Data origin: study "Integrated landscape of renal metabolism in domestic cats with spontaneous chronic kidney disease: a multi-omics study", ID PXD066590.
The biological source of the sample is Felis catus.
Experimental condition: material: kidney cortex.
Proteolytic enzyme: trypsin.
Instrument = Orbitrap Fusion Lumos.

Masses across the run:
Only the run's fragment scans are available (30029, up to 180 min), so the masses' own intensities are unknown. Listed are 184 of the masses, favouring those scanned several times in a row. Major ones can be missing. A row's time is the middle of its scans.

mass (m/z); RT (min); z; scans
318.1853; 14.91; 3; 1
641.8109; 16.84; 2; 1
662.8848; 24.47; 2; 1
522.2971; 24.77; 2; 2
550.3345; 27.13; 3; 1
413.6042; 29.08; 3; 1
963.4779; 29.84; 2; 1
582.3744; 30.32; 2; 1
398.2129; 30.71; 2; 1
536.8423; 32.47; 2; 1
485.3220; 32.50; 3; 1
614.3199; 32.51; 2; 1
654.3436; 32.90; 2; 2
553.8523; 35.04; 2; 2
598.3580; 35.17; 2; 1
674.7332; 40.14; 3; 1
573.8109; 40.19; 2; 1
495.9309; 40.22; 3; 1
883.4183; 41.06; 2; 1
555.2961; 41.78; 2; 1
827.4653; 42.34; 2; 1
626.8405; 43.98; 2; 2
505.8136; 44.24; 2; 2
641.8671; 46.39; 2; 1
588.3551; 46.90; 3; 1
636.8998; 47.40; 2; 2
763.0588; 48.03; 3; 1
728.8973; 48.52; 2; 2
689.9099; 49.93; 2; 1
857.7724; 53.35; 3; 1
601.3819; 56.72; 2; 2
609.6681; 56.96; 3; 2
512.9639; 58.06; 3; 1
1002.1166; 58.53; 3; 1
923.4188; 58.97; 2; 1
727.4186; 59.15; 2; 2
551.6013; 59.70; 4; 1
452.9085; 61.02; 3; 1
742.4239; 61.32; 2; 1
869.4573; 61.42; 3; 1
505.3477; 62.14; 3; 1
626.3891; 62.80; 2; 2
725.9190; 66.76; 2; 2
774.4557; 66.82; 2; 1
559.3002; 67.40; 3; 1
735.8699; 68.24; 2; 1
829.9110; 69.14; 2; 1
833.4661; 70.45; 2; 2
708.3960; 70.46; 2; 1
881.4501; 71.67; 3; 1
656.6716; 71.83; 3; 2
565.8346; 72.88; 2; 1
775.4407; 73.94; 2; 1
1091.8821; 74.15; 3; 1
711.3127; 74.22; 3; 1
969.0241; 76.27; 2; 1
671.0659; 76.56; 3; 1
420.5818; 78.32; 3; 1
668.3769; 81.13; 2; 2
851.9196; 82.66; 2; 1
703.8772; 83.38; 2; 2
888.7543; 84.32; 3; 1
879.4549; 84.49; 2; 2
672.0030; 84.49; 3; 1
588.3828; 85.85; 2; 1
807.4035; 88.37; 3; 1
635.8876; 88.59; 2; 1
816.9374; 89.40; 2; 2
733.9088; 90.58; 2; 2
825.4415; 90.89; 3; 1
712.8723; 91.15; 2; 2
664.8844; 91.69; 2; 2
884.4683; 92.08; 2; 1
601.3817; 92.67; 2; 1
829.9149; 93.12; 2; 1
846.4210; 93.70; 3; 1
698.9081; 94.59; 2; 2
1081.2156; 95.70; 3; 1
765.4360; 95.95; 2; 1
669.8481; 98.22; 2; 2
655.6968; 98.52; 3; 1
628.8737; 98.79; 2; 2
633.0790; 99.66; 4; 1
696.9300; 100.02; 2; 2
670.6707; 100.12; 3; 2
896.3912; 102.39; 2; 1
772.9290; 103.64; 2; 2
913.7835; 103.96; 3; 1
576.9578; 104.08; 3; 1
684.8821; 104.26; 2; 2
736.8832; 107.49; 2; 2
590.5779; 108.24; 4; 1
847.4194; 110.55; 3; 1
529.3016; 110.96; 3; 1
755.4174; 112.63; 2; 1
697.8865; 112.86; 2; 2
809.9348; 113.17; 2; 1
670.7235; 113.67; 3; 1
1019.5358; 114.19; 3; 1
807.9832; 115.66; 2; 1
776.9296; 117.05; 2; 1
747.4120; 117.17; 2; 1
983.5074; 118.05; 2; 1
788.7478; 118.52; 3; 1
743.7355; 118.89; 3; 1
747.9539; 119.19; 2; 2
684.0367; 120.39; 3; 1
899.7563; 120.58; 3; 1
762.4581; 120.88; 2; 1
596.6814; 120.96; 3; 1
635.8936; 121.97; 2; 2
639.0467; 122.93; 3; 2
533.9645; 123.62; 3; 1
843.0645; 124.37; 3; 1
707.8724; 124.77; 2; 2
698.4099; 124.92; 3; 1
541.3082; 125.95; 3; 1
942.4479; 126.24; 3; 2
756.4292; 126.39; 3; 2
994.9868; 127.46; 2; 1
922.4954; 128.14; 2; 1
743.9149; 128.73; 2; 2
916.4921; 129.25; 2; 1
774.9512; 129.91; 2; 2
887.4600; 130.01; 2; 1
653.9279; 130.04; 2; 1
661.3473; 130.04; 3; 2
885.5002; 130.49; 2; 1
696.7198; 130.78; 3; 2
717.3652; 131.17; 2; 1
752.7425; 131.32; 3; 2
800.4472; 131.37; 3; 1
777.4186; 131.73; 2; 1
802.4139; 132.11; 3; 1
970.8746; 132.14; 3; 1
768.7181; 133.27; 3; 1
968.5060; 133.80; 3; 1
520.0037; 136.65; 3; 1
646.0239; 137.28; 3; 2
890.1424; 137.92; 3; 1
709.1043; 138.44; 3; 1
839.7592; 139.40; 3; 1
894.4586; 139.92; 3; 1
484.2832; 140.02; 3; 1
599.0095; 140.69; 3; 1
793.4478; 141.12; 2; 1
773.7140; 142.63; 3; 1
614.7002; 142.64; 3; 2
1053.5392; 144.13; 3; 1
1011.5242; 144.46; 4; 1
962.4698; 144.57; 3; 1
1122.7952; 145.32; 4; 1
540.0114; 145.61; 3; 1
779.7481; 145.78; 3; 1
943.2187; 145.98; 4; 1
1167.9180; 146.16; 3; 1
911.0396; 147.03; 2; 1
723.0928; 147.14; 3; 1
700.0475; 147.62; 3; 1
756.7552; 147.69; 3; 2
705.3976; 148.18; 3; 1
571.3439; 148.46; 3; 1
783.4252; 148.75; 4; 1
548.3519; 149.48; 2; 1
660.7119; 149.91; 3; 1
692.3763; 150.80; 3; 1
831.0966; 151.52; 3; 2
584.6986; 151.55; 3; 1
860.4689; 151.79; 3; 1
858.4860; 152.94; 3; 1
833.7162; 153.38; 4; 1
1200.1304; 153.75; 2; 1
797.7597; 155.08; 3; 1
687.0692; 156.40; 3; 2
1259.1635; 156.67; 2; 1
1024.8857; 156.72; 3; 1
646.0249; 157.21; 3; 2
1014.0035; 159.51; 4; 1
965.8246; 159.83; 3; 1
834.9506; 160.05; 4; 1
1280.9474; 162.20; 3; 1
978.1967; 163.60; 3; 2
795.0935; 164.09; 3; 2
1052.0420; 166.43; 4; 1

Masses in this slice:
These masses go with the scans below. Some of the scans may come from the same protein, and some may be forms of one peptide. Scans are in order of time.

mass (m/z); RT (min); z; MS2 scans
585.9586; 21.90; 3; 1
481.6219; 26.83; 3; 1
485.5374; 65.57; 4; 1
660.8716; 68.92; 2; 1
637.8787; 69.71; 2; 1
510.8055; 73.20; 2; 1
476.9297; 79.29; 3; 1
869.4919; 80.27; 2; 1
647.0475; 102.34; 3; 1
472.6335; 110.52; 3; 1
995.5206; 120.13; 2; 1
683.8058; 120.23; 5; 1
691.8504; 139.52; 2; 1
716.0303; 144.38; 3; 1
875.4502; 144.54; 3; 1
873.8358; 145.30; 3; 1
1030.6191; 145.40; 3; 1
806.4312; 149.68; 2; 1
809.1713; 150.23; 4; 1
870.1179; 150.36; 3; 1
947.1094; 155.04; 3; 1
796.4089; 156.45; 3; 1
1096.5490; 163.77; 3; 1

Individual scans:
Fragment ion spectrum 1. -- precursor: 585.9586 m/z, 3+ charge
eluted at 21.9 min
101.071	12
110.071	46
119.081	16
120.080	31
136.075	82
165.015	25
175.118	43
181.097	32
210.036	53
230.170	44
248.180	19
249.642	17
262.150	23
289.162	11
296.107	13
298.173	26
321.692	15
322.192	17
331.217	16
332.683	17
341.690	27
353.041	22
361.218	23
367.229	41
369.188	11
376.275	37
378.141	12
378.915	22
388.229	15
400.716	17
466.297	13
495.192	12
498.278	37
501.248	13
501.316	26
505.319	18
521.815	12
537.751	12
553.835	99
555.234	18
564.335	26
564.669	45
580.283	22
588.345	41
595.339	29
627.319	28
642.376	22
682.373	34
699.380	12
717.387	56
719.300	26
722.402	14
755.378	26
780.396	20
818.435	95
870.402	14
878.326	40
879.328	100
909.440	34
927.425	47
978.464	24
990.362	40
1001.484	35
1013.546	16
Explained peaks:
175.118  y1 +R
262.150  y2 +S
361.218  y3 +V
498.278  y4 +H
249.642  y4++
627.319  y5 +E
755.378  y6 +Q
870.402  y7 +D
927.425  y8 +G
537.751  y9++ +F
367.229  b1 +(+229.16)-H
466.297  b2 +V
595.339  b3 +E
298.173  b3++
682.373  b4 +S
341.690  b4++
1001.484  b7 +FGD
501.248  b7++
369.188  y6-H2O++
332.683  b4-H2O++
580.283  precursor-NH3+++
101.071  imm Q
110.071  imm H
120.080  imm F
230.170  tag ion
Match: (+229.16)-HVESFGDQEHVSR
Confidence: 99%
Protein: LDL receptor related protein associated protein 1 (LRPAP1, A0ABI7ZB08)

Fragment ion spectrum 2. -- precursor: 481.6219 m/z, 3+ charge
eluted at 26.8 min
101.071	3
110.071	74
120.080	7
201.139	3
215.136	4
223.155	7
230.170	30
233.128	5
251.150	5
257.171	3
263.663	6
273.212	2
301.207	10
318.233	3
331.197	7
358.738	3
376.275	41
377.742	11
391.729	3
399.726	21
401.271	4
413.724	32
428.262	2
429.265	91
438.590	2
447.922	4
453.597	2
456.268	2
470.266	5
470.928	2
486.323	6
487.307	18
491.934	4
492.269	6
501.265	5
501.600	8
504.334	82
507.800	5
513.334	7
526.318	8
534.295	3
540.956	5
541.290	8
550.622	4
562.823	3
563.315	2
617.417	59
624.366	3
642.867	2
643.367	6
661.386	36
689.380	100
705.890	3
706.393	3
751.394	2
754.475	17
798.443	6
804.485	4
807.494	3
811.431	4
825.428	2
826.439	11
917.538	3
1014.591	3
Explained peaks:
376.275  y1 +K(+229.16)
504.334  y2 +Q
617.417  y3 +I
754.475  y4 +H
377.742  y4++
917.538  y5 +Y
1014.591  y6 +P
507.800  y6++
301.207  b1 +(+229.16)-A
429.265  b2 +Q
526.318  b3 +P
689.380  b4 +Y
826.439  b5 +H
413.724  b5++
470.266  b6++ +I
534.295  b7++ +Q
486.323  y2-H2O
487.307  y2-NH3
563.315  y7-NH3++
273.212  a1
401.271  a2
661.386  a4
798.443  a5
223.155  HI-CO internal
251.150  HI internal
101.071  imm Q
110.071  imm H
230.170  tag ion
Match: (+229.16)-AQPYHIQK(+229.16)
Confidence: 99%
Protein: Long-chain-fatty-acid--CoA ligase ACSBG1 (ACSBG1, A0ABI7Z3X1)

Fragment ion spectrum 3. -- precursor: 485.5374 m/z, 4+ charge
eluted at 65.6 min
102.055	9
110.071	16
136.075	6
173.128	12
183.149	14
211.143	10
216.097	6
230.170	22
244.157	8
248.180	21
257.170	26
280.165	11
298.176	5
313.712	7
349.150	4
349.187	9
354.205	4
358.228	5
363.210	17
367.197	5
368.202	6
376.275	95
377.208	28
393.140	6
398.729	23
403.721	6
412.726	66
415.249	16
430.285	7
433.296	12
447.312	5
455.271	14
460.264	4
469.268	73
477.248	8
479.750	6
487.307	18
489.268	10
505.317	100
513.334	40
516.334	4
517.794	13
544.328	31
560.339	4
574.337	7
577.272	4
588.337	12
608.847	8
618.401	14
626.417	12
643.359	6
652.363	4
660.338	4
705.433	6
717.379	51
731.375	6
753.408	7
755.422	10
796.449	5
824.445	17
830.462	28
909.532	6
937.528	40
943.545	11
Explained peaks:
376.275  y1 +K(+229.16)
505.317  y2 +E
618.401  y3 +L
705.433  y4 +S
753.408  b5
377.208  b5++
824.445  b6 +A
412.726  b6++
937.528  b7 +L
469.268  b7++
517.794  b8++ +P
574.337  b9++ +L
487.307  y2-H2O
244.157  y2-H2O++
368.202  b5-H2O++
403.721  b6-H2O++
460.264  b7-H2O++
608.847  b10-H2O++
652.363  b11-H2O++
796.449  a6
909.532  a7
183.149  LP-CO internal
211.143  LP internal
280.165  PLS-H2O internal
298.176  PLS internal
102.055  imm E
110.071  imm H
230.170  tag ion
Match: (+229.16)-ESLGHALPLSSLEK(+229.16)
Confidence: 99%
Protein: Long-chain-fatty-acid--CoA ligase ACSBG1 (ACSBG1, A0ABI7Z3X1)
Apparently also in the isolation window: (+229.16)-QMVEILHK(+229.16) [z=3] - b2 489.268, y2 513.334, b3 588.337, y3 626.417, b4 717.379, b5 830.462, b6 943.545

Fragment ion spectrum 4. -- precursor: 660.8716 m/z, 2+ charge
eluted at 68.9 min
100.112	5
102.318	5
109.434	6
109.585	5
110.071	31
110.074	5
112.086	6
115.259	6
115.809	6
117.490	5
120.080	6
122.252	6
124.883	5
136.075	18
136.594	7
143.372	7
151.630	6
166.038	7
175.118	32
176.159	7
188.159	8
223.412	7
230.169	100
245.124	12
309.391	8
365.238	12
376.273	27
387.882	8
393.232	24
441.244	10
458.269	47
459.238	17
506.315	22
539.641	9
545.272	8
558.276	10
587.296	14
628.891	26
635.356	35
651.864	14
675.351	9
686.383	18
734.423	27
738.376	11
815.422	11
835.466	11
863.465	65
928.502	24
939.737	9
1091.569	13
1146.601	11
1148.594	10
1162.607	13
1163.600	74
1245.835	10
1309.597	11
Explained peaks:
175.118  y1 +R
458.269  y4 +PVS
686.383  y6 +VE
815.422  y7 +E
928.502  y8 +L
393.232  b1 +(+229.16)-Y
506.315  b2 +L
635.356  b3 +E
734.423  b4 +V
863.465  b5 +E
245.124  y2-NH3
441.244  y4-NH3
365.238  a1
835.466  a5
651.864  precursor-H2O++
112.086  imm R-NH3
136.075  imm Y
230.169  tag ion
Match: (+229.16)-YLEVEPVSR
Confidence: 99%
Protein: Ergosterol biosynthesis 28 homolog (ERG28, A0ABI7ZZS4)

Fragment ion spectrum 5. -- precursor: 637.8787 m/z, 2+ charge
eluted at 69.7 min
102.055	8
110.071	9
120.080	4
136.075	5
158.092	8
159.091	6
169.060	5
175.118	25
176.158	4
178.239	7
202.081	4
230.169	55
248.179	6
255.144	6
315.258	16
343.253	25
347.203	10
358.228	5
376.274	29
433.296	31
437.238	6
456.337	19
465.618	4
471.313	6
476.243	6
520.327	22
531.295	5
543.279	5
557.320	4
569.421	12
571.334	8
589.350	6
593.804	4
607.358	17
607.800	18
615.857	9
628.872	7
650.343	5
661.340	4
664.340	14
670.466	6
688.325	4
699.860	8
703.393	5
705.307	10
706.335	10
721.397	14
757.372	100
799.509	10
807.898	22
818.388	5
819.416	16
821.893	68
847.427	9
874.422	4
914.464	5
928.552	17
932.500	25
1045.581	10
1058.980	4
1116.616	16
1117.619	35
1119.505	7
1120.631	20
Explained peaks:
175.118  y1 +R
347.203  y3 +TA
476.243  y4 +E
706.335  y6 +TE
819.416  y7 +I
932.500  y8 +I
343.253  b1 +(+229.16)-L
456.337  b2 +I
569.421  b3 +I
670.466  b4 +T
799.509  b5 +E
928.552  b6 +E
158.092  y1-NH3
688.325  y6-H2O
315.258  a1
628.872  precursor-H2O++
102.055  imm E
230.169  tag ion
Match: (+229.16)-LIITEETAR
Confidence: 99%
Protein: Phenylalanine--tRNA ligase beta subunit (FARSB, A0ABI7ZBD6)

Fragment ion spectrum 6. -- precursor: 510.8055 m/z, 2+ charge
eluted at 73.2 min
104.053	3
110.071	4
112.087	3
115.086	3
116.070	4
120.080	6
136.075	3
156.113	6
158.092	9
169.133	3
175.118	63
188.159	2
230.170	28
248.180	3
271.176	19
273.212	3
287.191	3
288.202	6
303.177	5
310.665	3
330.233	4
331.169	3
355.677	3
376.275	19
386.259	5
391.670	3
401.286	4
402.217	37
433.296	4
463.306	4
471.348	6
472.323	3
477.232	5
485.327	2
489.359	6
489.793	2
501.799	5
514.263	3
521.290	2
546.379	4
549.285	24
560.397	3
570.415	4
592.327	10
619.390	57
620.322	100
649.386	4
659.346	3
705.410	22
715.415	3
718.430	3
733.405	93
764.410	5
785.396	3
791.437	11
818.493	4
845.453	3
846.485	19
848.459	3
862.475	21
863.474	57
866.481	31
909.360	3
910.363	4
Explained peaks:
175.118  y1 +R
288.202  y2 +I
401.286  y3 +I
472.323  y4 +A
619.390  y5 +F
287.191  b1 +(+229.16)-G
402.217  b2 +D
549.285  b3 +F
620.322  b4 +A
733.405  b5 +I
846.485  b6 +I
158.092  y1-NH3
271.176  y2-NH3
521.290  a3
592.327  a4
705.410  a5
818.493  a6
501.799  precursor-H2O++
112.087  imm R-NH3
120.080  imm F
230.170  tag ion
Match: (+229.16)-GDFAIIR
Confidence: 99%
Protein: 2-oxoadipate dehydrogenase complex component E1 (DHTKD1, A0ABI7Y358)

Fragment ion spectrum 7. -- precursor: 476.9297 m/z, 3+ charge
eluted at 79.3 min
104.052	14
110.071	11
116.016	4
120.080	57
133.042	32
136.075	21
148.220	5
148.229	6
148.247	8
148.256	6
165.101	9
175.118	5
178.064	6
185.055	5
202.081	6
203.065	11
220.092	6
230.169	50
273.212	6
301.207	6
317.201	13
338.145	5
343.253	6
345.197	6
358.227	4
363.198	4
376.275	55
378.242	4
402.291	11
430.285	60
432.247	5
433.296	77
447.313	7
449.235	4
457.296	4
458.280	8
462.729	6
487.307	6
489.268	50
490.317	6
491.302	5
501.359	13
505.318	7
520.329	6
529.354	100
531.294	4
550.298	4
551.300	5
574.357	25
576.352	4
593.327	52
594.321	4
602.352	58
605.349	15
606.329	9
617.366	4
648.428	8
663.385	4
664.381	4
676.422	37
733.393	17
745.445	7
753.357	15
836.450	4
Explained peaks:
376.275  y1 +K(+229.16)
433.296  y2 +G
593.327  y3 +C(+57.02)
753.357  y4 +C(+57.02)
317.201  b1 +(+229.16)-S
430.285  b2 +L
529.354  b3 +V
676.422  b4 +F
836.450  b5 +C(+57.02)
402.291  a2
501.359  a3
648.428  a4
120.080  imm F
133.042  imm C(cam)
230.169  tag ion
Match: (+229.16)-SLVFC(+57.02)C(+57.02)GK(+229.16)
Confidence: 99%
Protein: 2-oxoadipate dehydrogenase complex component E1 (DHTKD1, A0ABI7Y358)

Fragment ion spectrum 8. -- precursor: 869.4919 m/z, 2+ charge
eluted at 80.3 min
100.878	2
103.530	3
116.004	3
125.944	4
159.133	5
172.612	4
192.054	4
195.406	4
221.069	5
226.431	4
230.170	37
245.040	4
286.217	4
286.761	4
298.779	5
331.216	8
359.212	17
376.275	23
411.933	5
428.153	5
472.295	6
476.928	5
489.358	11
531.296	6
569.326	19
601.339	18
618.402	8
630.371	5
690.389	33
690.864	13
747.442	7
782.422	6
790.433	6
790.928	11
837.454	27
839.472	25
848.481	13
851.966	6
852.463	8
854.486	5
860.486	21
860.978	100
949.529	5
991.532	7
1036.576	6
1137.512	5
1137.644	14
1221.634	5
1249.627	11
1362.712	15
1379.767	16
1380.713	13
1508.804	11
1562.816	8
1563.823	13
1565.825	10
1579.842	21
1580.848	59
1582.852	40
Explained peaks:
376.275  y1 +K(+229.16)
489.358  y2 +L
618.402  y3 +E
747.442  y4 +E
1137.644  y7 +SFR
569.326  y7++
1379.767  y9 +LE
690.389  y9++
359.212  b1 +(+229.16)-E
472.295  b2 +L
601.339  b3 +E
991.532  b6 +SFR
1249.627  b8 +EE
1362.712  b9 +L
331.216  a1
1221.634  a8
860.486  precursor-H2O++
860.978  precursor-NH3++
230.170  tag ion
Match: (+229.16)-ELESFREELK(+229.16)
Confidence: 99%
Protein: LDL receptor related protein associated protein 1 (LRPAP1, A0ABI7ZB08)

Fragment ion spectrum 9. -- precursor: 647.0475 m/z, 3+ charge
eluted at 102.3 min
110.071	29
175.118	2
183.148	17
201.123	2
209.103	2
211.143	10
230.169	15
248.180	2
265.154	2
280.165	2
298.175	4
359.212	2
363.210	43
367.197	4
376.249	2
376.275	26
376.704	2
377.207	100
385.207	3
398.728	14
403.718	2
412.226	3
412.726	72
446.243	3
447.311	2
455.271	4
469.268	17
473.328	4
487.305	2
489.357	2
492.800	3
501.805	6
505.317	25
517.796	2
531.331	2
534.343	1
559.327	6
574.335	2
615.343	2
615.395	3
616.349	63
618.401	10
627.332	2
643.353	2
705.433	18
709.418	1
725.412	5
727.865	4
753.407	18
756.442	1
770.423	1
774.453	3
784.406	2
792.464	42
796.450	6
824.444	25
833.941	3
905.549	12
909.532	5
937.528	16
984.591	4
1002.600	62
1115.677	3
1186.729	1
The same neutral mass as scan 3, in a different charge state, but 37 min later. Recurring here: that scan's b7, b7++, b8++, b9++, y1, y2, y3 and y4.
Explained peaks:
376.275  y1 +K(+229.16)
505.317  y2 +E
618.401  y3 +L
705.433  y4 +S
792.464  y5 +S
905.549  y6 +L
1002.600  y7 +P
501.805  y7++
1115.677  y8 +L
1186.729  y9 +A
359.212  b1 +(+229.16)-E
446.243  b2 +S
559.327  b3 +L
616.349  b4 +G
753.407  b5 +H
377.207  b5++
824.444  b6 +A
412.726  b6++
937.528  b7 +L
469.268  b7++
517.796  b8++ +P
574.335  b9++ +L
487.305  y2-H2O
774.453  y5-H2O
984.591  y7-H2O
492.800  y7-H2O++
403.718  b6-H2O++
531.331  a3
725.412  a5
796.450  a6
909.532  a7
183.148  LP-CO internal
201.123  SL internal
209.103  HA internal
211.143  LP internal
280.165  PLS-H2O internal
298.175  PLS internal
385.207  PLSS internal
627.332  PLSSLE internal
110.071  imm H
230.169  tag ion
Match: (+229.16)-ESLGHALPLSSLEK(+229.16)
Confidence: 99%
Protein: Long-chain-fatty-acid--CoA ligase ACSBG1 (ACSBG1, A0ABI7Z3X1)

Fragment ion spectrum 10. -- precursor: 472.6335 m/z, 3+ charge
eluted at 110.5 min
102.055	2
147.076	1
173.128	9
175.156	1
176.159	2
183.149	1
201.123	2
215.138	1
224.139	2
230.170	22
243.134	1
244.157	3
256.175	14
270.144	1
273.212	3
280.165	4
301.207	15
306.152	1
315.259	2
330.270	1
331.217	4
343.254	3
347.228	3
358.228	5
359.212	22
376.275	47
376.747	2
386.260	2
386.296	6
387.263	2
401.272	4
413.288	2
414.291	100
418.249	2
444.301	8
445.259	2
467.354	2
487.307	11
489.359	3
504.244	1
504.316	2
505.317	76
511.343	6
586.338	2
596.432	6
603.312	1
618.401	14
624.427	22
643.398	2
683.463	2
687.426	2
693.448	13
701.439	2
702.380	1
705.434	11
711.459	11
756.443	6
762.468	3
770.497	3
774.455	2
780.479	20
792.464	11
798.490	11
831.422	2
Relative to scan 3, this peptide measures about 523.24 Da lighter. Shared peaks include scan 3's y1, y2, y3 and y4. Moved by the same mass: that scan's b6 to 301.207 (b1 here), b7 to 414.291 (b2 here).
Explained peaks:
376.275  y1 +K(+229.16)
505.317  y2 +E
618.401  y3 +L
705.434  y4 +S
792.464  y5 +S
301.207  b1 +(+229.16)-A
414.291  b2 +L
511.343  b3 +P
624.427  b4 +L
711.459  b5 +S
798.490  b6 +S
487.307  y2-H2O
244.157  y2-H2O++
687.426  y4-H2O
774.455  y5-H2O
693.448  b5-H2O
780.479  b6-H2O
273.212  a1
386.296  a2
596.432  a4
683.463  a5
770.497  a6
173.128  LS-CO internal
201.123  LS internal
215.138  LE-CO internal
243.134  LE internal
102.055  imm E
230.170  tag ion
Match: (+229.16)-ALPLSSLEK(+229.16)
Confidence: 99%
Protein: Long-chain-fatty-acid--CoA ligase ACSBG1 (ACSBG1, A0ABI7Z3X1)

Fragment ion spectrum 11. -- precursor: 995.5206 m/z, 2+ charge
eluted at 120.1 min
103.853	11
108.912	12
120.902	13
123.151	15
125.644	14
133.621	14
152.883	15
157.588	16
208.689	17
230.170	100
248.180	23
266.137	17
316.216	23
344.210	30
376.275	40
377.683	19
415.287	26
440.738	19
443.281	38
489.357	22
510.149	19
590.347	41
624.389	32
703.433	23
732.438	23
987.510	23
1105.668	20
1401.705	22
Explained peaks:
376.275  y1 +K(+229.16)
624.389  y3 +FT
344.210  b1 +(+229.16)-N
443.281  b2 +V
590.347  b3 +F
703.433  b4 +I
440.738  y6-NH3++
316.216  a1
415.287  a2
230.170  tag ion
Match: (+229.16)-NVFIEC(+57.02)TGTDFTK(+229.16)
Confidence: 99%
Protein: Phenylalanine--tRNA ligase beta subunit (FARSB, A0ABI7ZBD6)

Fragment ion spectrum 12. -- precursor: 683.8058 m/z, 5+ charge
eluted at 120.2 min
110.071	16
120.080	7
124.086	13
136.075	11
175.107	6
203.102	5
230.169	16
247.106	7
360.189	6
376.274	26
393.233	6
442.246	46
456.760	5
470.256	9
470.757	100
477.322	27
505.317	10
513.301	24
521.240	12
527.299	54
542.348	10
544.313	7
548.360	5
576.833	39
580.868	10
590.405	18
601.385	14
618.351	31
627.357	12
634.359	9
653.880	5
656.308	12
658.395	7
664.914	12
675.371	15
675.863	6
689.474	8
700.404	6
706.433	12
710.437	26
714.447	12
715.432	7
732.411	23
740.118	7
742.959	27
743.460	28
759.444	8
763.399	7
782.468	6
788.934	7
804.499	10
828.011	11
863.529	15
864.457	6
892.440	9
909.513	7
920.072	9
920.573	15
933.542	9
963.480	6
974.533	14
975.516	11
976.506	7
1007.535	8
Explained peaks:
376.274  y1 +K(+229.16)
477.322  y2 +T
590.405  y3 +L
689.474  y4 +V
804.499  y5 +D
933.542  y6 +E
788.934  y11++
580.868  b9++
664.914  b11++ +PA
714.447  b12++ +V
742.959  b13++ +G
828.011  b15++ +IG
863.529  b16++ +A
920.072  b17++ +L
782.468  b21+++
110.071  imm H
230.169  tag ion
743.460  b13++ iso1
920.573  b17++ iso1
Match: (+229.16)-LVSRPPLPAPAVGIGALHLQQHEDVLTK(+229.16)
Confidence: 99%
Protein: 2-oxoadipate dehydrogenase complex component E1 (DHTKD1, A0ABI7Y358)
Apparently also in the isolation window: (+229.16)-ISDLTTNLAEEEEK(+229.16) [z=3] - y2 505.317, y3 634.359, b4 658.395, b5 759.444, y4 763.399, y5 892.440, y6 963.480, b7 974.533

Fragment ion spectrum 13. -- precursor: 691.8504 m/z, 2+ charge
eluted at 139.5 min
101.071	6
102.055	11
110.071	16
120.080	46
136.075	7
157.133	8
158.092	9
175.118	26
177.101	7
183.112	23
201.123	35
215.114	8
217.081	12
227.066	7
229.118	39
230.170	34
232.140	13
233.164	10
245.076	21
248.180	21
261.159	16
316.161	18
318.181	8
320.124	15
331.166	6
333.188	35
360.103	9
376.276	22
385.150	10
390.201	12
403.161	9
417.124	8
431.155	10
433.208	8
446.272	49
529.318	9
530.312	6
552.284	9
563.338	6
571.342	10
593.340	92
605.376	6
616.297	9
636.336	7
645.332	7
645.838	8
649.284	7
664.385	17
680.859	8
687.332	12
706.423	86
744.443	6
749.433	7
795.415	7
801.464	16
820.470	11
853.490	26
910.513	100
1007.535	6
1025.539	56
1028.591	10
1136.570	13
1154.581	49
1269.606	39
Explained peaks:
175.118  y1 +R
232.140  y2 +G
333.188  y3 +T
446.272  y4 +I
593.340  y5 +F
706.423  y6 +L
853.490  y7 +F
910.513  y8 +G
1025.539  y9 +D
1154.581  y10 +E
1269.606  y11 +D
229.118  b2 +LD
158.092  y1-NH3
215.114  y2-NH3
316.161  y3-NH3
1007.535  y9-H2O
1136.570  y10-H2O
201.123  a2
217.081  DE-CO internal
227.066  DE-H2O internal
233.164  FL-CO internal
245.076  DE internal
261.159  FL internal
318.181  GFL internal
320.124  DGF internal
360.103  DED internal
417.124  DEDG internal
433.208  DGFL internal
102.055  imm E
120.080  imm F
Match: LDEDGFLFITGR
Confidence: 99%
Protein: Long-chain-fatty-acid--CoA ligase ACSBG1 (ACSBG1, A0ABI7Z3X1)

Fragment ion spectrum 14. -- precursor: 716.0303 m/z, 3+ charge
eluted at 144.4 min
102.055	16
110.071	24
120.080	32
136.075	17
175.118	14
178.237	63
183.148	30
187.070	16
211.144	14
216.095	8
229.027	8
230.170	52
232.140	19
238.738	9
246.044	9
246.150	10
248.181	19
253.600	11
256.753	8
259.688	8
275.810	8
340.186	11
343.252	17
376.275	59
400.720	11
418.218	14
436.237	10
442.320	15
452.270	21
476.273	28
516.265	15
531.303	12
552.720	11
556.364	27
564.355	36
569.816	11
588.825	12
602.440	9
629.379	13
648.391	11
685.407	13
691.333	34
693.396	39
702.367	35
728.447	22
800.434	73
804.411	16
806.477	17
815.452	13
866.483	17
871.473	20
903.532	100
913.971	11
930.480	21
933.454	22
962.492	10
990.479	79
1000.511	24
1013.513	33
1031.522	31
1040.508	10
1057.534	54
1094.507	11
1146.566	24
Explained peaks:
175.118  y1 +R
232.140  y2 +G
418.218  y3 +W
531.303  y4 +L
691.333  y5 +C(+57.02)
804.411  y6 +I
933.454  y7 +E
990.479  y8 +G
1146.566  y10 +GV
343.252  b1 +(+229.16)-L
442.320  b2 +V
556.364  b3 +N
685.407  b4 +E
800.434  b5 +D
871.473  b6 +A
1000.511  b7 +E
1057.534  b8 +G
1040.508  b8-NH3
102.055  imm E
230.170  tag ion
Match: (+229.16)-LVNEDAEGVGEIC(+57.02)LWGR
Confidence: 99%
Protein: Long-chain-fatty-acid--CoA ligase ACSBG1 (ACSBG1, A0ABI7Z3X1)
Apparently also in the isolation window: (+229.16)-M(+15.99)VPELDTIVPLESTK(+229.16) [z=3] - y1 376.275, b2 476.273, y3 564.355, y4 693.396, b4 702.367, y5 806.477, b5 815.452, y6 903.532, b6 930.480, b7 1031.522

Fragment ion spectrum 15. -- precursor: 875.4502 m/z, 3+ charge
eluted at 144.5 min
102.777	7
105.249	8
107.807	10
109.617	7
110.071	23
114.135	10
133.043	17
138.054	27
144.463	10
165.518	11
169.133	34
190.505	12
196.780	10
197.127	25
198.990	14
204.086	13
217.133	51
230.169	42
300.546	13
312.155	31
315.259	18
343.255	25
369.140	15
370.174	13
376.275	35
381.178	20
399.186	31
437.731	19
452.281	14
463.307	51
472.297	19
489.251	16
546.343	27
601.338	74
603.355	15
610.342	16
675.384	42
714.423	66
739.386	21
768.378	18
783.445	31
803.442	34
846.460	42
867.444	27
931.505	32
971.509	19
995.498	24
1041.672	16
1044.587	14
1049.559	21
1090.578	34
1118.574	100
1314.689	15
Explained peaks:
376.275  y1 +K(+229.16)
463.307  y2 +S
610.342  y3 +M(+15.99)
739.386  y4 +E
867.444  y5 +Q
995.498  y6 +Q
343.255  b1 +(+229.16)-L
472.297  b2 +E
601.338  b3 +E
714.423  b4 +L
971.509  b6 +C(+57.02)P
1118.574  b7 +F
1314.689  b9 +PV
546.343  y3-CH4SO
675.384  y4-CH4SO
803.442  y5-CH4SO
931.505  y6-CH4SO
489.251  y6-H2O++
1044.587  y7-CH4SO
1090.578  y7-H2O
315.259  a1
169.133  PV-CO internal
197.127  PV internal
312.155  PVD internal
399.186  PVDS internal
133.043  imm C(cam)
230.169  tag ion
Match: (+229.16)-LEELC(+57.02)PFPVDSLQQEM(+15.99)SK(+229.16)
Confidence: 99%
Protein: 2-oxoadipate dehydrogenase complex component E1 (DHTKD1, A0ABI7Y358)

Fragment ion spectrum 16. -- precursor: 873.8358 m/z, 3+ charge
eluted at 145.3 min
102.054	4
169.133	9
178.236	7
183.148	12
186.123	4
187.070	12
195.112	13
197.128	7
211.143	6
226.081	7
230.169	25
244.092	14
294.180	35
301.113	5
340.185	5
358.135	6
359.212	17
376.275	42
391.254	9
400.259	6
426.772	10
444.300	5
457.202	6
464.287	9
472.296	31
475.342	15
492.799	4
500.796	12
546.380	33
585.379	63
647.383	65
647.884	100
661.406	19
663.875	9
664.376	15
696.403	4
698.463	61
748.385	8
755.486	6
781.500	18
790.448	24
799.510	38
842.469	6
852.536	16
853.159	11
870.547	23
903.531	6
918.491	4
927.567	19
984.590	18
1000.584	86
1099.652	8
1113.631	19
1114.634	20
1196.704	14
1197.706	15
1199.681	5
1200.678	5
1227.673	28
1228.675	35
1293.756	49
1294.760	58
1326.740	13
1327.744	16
Explained peaks:
376.275  y1 +K(+229.16)
475.342  y2 +V
546.380  y3 +A
661.406  y4 +D
790.448  y5 +E
903.531  y6 +I
1000.584  y7 +P
500.796  y7++
1099.652  y8 +V
1196.704  y9 +P
1293.756  y10 +P
647.383  y10++
359.212  b1 +(+229.16)-E
472.296  b2 +I
585.379  b3 +I
698.463  b4 +I
799.510  b5 +T
870.547  b6 +A
927.567  b7 +G
984.590  b8 +G
1113.631  b9 +E
1227.673  b10 +N
1326.740  b11 +V
781.500  b5-H2O
852.536  b6-H2O
444.300  a2
1199.681  a10
169.133  VP-CO internal
183.148  PI-CO internal
187.070  GE internal
195.112  PP internal
197.128  VP internal
211.143  PI internal
226.081  EN-H2O internal
244.092  EN internal
294.180  VPP internal
301.113  GEN internal
340.185  PIE internal
358.135  GGEN internal
102.054  imm E
230.169  tag ion
647.884  y10++ iso1
1114.634  b9 iso1
1197.706  y9 iso1
1200.678  a10 iso1
1228.675  b10 iso1
1294.760  y10 iso1
1327.744  b11 iso1
Match: (+229.16)-EIIITAGGENVPPVPIEDAVK(+229.16)
Confidence: 99%
Protein: Long-chain-fatty-acid--CoA ligase ACSBG1 (ACSBG1, A0ABI7Z3X1)

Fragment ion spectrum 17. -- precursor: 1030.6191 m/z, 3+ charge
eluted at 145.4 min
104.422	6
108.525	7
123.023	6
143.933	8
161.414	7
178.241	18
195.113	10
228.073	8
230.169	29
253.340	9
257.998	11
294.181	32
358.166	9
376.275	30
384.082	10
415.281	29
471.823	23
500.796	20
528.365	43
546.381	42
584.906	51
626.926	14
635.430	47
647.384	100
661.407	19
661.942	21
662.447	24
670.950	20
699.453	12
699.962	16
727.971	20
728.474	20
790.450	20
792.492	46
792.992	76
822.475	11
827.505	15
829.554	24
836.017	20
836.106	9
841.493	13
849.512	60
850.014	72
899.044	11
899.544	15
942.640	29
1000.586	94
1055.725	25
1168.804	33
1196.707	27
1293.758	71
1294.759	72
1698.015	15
Relative to scan 16, the neutral mass is about 470.35 Da heavier. Shared peaks include that scan's y3, y4, y5, y7, y7++, y9, y10 and y10++. Shifted by that mass: that scan's b1 to 829.554 (b3 here), b2 to 942.640 (b4 here), b3 to 1055.725 (b5 here), b4 to 1168.804 (b6 here), b10 to 1698.015 (b12 here).
Explained peaks:
376.275  y1 +K(+229.16)
546.381  y3 +AV
661.407  y4 +D
790.450  y5 +E
1000.586  y7 +PI
500.796  y7++
1196.707  y9 +PV
1293.758  y10 +P
647.384  y10++
829.554  b3 +(+229.16)-LK(+229.16)E
415.281  b3++
942.640  b4 +I
471.823  b4++
1055.725  b5 +I
528.365  b5++
1168.804  b6 +I
584.906  b6++
635.430  b7++ +T
670.950  b8++ +A
699.453  b9++ +G
727.971  b10++ +G
792.492  b11++ +E
1698.015  b12 +N
849.512  b12++
899.044  b13++ +V
661.942  b8-H2O++
195.113  PP internal
294.181  VPP internal
230.169  tag ion
662.447  b8-H2O++ iso1
728.474  b10++ iso1
792.992  b11++ iso1
850.014  b12++ iso1
899.544  b13++ iso1
1294.759  y10 iso1
Match: (+229.16)-LK(+229.16)EIIITAGGENVPPVPIEDAVK(+229.16)
Confidence: 99%
Protein: Long-chain-fatty-acid--CoA ligase ACSBG1 (ACSBG1, A0ABI7Z3X1)

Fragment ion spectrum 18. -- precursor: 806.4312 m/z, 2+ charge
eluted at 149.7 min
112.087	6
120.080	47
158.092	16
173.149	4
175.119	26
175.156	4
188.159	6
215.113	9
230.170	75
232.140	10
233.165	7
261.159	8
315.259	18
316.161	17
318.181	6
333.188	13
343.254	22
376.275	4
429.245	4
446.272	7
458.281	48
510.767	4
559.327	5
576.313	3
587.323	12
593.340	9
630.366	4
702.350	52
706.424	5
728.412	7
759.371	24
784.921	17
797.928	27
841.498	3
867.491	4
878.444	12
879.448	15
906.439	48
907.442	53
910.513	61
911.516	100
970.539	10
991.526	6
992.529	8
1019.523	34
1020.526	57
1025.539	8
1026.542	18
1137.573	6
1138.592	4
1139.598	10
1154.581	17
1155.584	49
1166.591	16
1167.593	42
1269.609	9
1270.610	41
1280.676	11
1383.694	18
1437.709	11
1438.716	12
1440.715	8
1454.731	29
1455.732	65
Against scan 13, this peptide measures about 229.16 Da heavier. Recurring here: that scan's y3, y4, y5, y6, y8, y9, y10 and y11. Moved by the same mass: that scan's b2 to 458.281.
Explained peaks:
175.119  y1 +R
232.140  y2 +G
333.188  y3 +T
446.272  y4 +I
593.340  y5 +F
706.424  y6 +L
910.513  y8 +GF
1025.539  y9 +D
1154.581  y10 +E
1269.609  y11 +D
343.254  b1 +(+229.16)-L
458.281  b2 +D
587.323  b3 +E
702.350  b4 +D
759.371  b5 +G
906.439  b6 +F
1019.523  b7 +L
1166.591  b8 +F
158.092  y1-NH3
215.113  y2-NH3
316.161  y3-NH3
429.245  y4-NH3
576.313  y5-NH3
315.259  a1
559.327  a3
878.444  a6
991.526  a7
1138.592  a8
233.165  FL-CO internal
261.159  FL internal
318.181  GFL internal
112.087  imm R-NH3
120.080  imm F
230.170  tag ion
907.442  b6 iso1
Match: (+229.16)-LDEDGFLFITGR
Confidence: 99%
Protein: Long-chain-fatty-acid--CoA ligase ACSBG1 (ACSBG1, A0ABI7Z3X1)

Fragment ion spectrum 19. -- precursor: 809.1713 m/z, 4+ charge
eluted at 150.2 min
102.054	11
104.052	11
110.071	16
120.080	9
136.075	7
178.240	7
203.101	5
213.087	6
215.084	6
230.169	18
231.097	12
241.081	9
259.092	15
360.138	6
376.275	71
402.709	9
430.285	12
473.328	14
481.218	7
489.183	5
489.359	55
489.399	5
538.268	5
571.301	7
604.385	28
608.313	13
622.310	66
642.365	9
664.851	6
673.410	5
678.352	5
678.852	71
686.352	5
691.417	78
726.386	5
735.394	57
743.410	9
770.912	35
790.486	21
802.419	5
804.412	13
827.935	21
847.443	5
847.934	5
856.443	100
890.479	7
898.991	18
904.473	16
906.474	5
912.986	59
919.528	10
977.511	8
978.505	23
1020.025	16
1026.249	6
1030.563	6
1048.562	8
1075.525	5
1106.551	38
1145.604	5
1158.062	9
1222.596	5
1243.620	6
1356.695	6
Explained peaks:
376.275  y1 +K(+229.16)
489.359  y2 +I
604.385  y3 +D
691.417  y4 +S
790.486  y5 +V
919.528  y6 +E
1048.562  y7 +E
430.285  b2 +(+229.16)-SI
642.365  b4 +PD
743.410  b5 +T
906.474  b6 +Y
977.511  b7 +A
1106.551  b8 +E
1243.620  b9 +H
622.310  b9++
1356.695  b10 +L
678.852  b10++
735.394  b11++ +I
770.912  b12++ +A
827.935  b13++ +N
856.443  b14++ +G
912.986  b15++ +L
978.505  b16++ +M
1158.062  b19++ +TEE
1222.596  b20++ +E
673.410  y4-H2O
1030.563  y7-H2O
726.386  b11-H2O++
847.934  b14-NH3++
904.473  b15-NH3++
1020.025  b17-H2O++
203.101  TE-CO internal
213.087  PD internal
231.097  TE internal
241.081  EE-H2O internal
259.092  EE internal
360.138  TEE internal
489.183  TEEE internal
102.054  imm E
104.052  imm M
110.071  imm H
136.075  imm Y
230.169  tag ion
Match: (+229.16)-SIPDTYAEHLIANGLMTEEEVSDIK(+229.16)
Confidence: 99%
Protein: 2-oxoadipate dehydrogenase complex component E1 (DHTKD1, A0ABI7Y358)

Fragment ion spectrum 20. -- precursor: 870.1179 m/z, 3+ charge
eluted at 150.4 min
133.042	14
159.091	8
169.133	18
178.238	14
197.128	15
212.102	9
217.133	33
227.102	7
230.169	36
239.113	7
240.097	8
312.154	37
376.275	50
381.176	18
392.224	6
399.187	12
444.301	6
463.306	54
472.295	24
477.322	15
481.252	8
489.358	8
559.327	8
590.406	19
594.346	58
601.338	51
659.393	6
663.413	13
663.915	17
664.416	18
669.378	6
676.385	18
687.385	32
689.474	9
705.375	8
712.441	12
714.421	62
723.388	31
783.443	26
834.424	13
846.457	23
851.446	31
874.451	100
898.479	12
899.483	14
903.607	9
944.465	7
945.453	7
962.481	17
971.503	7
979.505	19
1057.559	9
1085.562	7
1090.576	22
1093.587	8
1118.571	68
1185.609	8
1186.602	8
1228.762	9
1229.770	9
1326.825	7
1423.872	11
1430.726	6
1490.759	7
Against scan 15, the neutral mass is about 16.00 Da lighter. Shared peaks include that scan's b2, b3, b4, b6, b7, y1 and y2. Shifted by that mass: scan 15's y3 to 594.346, y4 to 723.388, y5 to 851.446, y6 to 979.505.
Explained peaks:
376.275  y1 +K(+229.16)
463.306  y2 +S
594.346  y3 +M
723.388  y4 +E
851.446  y5 +Q
979.505  y6 +Q
1490.759  y11
472.295  b2 +(+229.16)-LE
601.338  b3 +E
714.421  b4 +L
874.451  b5 +C(+57.02)
971.503  b6 +P
1118.571  b7 +F
705.375  y4-H2O
834.424  y5-NH3
962.481  y6-NH3
481.252  y6-H2O++
444.301  a2
846.457  a5
1090.576  a7
169.133  PV-CO internal
197.128  PV internal
312.154  PVD internal
399.187  PVDS internal
133.042  imm C(cam)
230.169  tag ion
Match: (+229.16)-LEELC(+57.02)PFPVDSLQQEMSK(+229.16)
Confidence: 99%
Protein: 2-oxoadipate dehydrogenase complex component E1 (DHTKD1, A0ABI7Y358)
Apparently also in the isolation window: (+229.16)-EISQPNWTPPPEVTLVLTK(+229.16) [z=3] - y2 477.322, b3 559.327, y3 590.406, b4 687.385, y4 689.474, b6 898.479, y6 903.607, b8 1185.609, y9 1228.762

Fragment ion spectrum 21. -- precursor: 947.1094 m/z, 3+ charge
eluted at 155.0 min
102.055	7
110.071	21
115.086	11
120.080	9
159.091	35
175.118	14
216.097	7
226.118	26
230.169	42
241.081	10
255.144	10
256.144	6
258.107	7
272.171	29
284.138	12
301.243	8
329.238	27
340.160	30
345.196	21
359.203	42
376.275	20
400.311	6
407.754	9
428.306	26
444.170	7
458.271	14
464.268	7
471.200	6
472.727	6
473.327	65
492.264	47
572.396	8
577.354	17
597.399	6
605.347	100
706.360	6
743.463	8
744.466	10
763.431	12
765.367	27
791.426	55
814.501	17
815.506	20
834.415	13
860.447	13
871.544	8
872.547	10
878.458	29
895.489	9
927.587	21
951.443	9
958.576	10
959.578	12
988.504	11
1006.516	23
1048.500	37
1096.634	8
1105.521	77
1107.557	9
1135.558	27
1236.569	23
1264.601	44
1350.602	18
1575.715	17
Explained peaks:
175.118  y1 +R
272.171  y2 +P
359.203  y3 +S
458.271  y4 +V
765.367  y6 +C(+57.02)F
951.443  y7 +W
1048.500  y8 +P
1105.521  y9 +G
1236.569  y10 +M
1350.602  y11 +N
1575.715  y13 +PQ
345.196  b1 +(+229.16)-D
492.264  b2 +F
605.347  b3 +I
791.426  b4 +W
878.458  b5 +S
1006.516  b6 +Q
1135.558  b7 +E
1264.601  b8 +E
255.144  y2-NH3
860.447  b5-H2O
988.504  b6-H2O
464.268  a2
577.354  a3
763.431  a4
1107.557  a7
216.097  SQ internal
226.118  PQ internal
256.144  PW-CO internal
258.107  QE internal
284.138  PW internal
340.160  PQN internal
444.170  PWC(+57.02) internal
471.200  PQNM internal
102.055  imm E
120.080  imm F
159.091  imm W
230.169  tag ion
Match: (+229.16)-DFIWSQEEPQNMGPWC(+57.02)FVSPR
Confidence: 98%
Protein: 2-oxoadipate dehydrogenase complex component E1 (DHTKD1, A0ABI7Y358)

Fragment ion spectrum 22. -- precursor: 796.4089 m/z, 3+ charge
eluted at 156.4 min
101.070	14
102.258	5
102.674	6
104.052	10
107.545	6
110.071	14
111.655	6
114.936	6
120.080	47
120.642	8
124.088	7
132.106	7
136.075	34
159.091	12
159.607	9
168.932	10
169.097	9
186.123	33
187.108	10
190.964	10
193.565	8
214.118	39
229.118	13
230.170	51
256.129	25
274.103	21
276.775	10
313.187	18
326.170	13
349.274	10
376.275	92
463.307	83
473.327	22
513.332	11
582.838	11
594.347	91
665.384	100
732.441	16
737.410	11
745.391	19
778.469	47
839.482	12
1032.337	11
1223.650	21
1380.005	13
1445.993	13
Explained peaks: -
Match: unassigned

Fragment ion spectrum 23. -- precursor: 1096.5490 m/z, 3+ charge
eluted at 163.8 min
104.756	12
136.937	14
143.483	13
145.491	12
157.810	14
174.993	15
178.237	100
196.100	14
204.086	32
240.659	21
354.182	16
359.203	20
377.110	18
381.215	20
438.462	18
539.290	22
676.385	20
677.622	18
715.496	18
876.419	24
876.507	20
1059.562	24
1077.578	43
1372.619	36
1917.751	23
Explained peaks:
359.203  y3 +SPR
876.419  y8
1372.619  y12
676.385  b4
876.507  b6 +IS
1077.578  b8 +NS
1059.562  b8-H2O
Match: (+229.16)-GFLEISNSPLSEEAVLGFEYGMSIESPR
Confidence: 60%
Other possibilities: other - 40%
Protein: 2-oxoadipate dehydrogenase complex component E1 (DHTKD1, A0ABI7Y358), if the peptide is right

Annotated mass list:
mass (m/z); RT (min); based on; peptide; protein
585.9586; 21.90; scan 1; (+229.16)-HVESFGDQEHVSR; LRPAP1
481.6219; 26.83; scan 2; (+229.16)-AQPYHIQK(+229.16); ACSBG1
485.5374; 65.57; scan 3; (+229.16)-ESLGHALPLSSLEK(+229.16); ACSBG1
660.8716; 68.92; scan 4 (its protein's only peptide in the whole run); (+229.16)-YLEVEPVSR; ERG28 (rests on one peptide)
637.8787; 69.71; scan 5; (+229.16)-LIITEETAR; FARSB
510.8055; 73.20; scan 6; (+229.16)-GDFAIIR; DHTKD1
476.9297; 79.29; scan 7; (+229.16)-SLVFC(+57.02)C(+57.02)GK(+229.16); DHTKD1
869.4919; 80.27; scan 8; (+229.16)-ELESFREELK(+229.16); LRPAP1
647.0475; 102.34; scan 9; (+229.16)-ESLGHALPLSSLEK(+229.16); ACSBG1
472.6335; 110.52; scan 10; (+229.16)-ALPLSSLEK(+229.16); ACSBG1
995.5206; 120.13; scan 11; (+229.16)-NVFIEC(+57.02)TGTDFTK(+229.16); FARSB
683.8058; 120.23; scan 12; (+229.16)-LVSRPPLPAPAVGIGALHLQQHEDVLTK(+229.16); DHTKD1
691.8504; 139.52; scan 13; LDEDGFLFITGR; ACSBG1
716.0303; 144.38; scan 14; (+229.16)-LVNEDAEGVGEIC(+57.02)LWGR; ACSBG1
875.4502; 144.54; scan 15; (+229.16)-LEELC(+57.02)PFPVDSLQQEM(+15.99)SK(+229.16); DHTKD1
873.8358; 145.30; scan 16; (+229.16)-EIIITAGGENVPPVPIEDAVK(+229.16); ACSBG1
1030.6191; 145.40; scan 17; (+229.16)-LK(+229.16)EIIITAGGENVPPVPIEDAVK(+229.16); ACSBG1
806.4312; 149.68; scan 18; (+229.16)-LDEDGFLFITGR; ACSBG1
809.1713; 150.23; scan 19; (+229.16)-SIPDTYAEHLIANGLMTEEEVSDIK(+229.16); DHTKD1
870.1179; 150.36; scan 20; (+229.16)-LEELC(+57.02)PFPVDSLQQEMSK(+229.16); DHTKD1
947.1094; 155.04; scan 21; (+229.16)-DFIWSQEEPQNMGPWC(+57.02)FVSPR; DHTKD1
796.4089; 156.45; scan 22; no label; -
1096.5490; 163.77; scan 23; (+229.16)-GFLEISNSPLSEEAVLGFEYGMSIESPR (uncertain); DHTKD1, if the peptide is right

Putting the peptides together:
- Scans 1 and 8: 2 peptides of LDL receptor related protein associated protein 1 (LRPAP1, A0ABI7ZB08). These scans cover residues 429-438 and 463-475 of its 513 residues.
- Scans 2, 3, 9, 10, 13, 14, 16, 17 and 18: 7 peptides of Long-chain-fatty-acid--CoA ligase ACSBG1 (ACSBG1, A0ABI7Z3X1). These scans cover residues 123-136, 575-591, 622-656 and 742-749 of its 792 residues.
- Scans 5 and 11: 2 peptides of Phenylalanine--tRNA ligase beta subunit (FARSB, A0ABI7ZBD6). These scans cover residues 108-116 and 250-262 of its 589 residues.
- Scans 6, 7, 12, 15, 19, 20 and 21: 6 peptides of 2-oxoadipate dehydrogenase complex component E1 (DHTKD1, A0ABI7Y358). These scans cover residues 458-482, 805-812, 829-853, 859-879 and 890-917 of its 920 residues. Scan 23 may belong here too.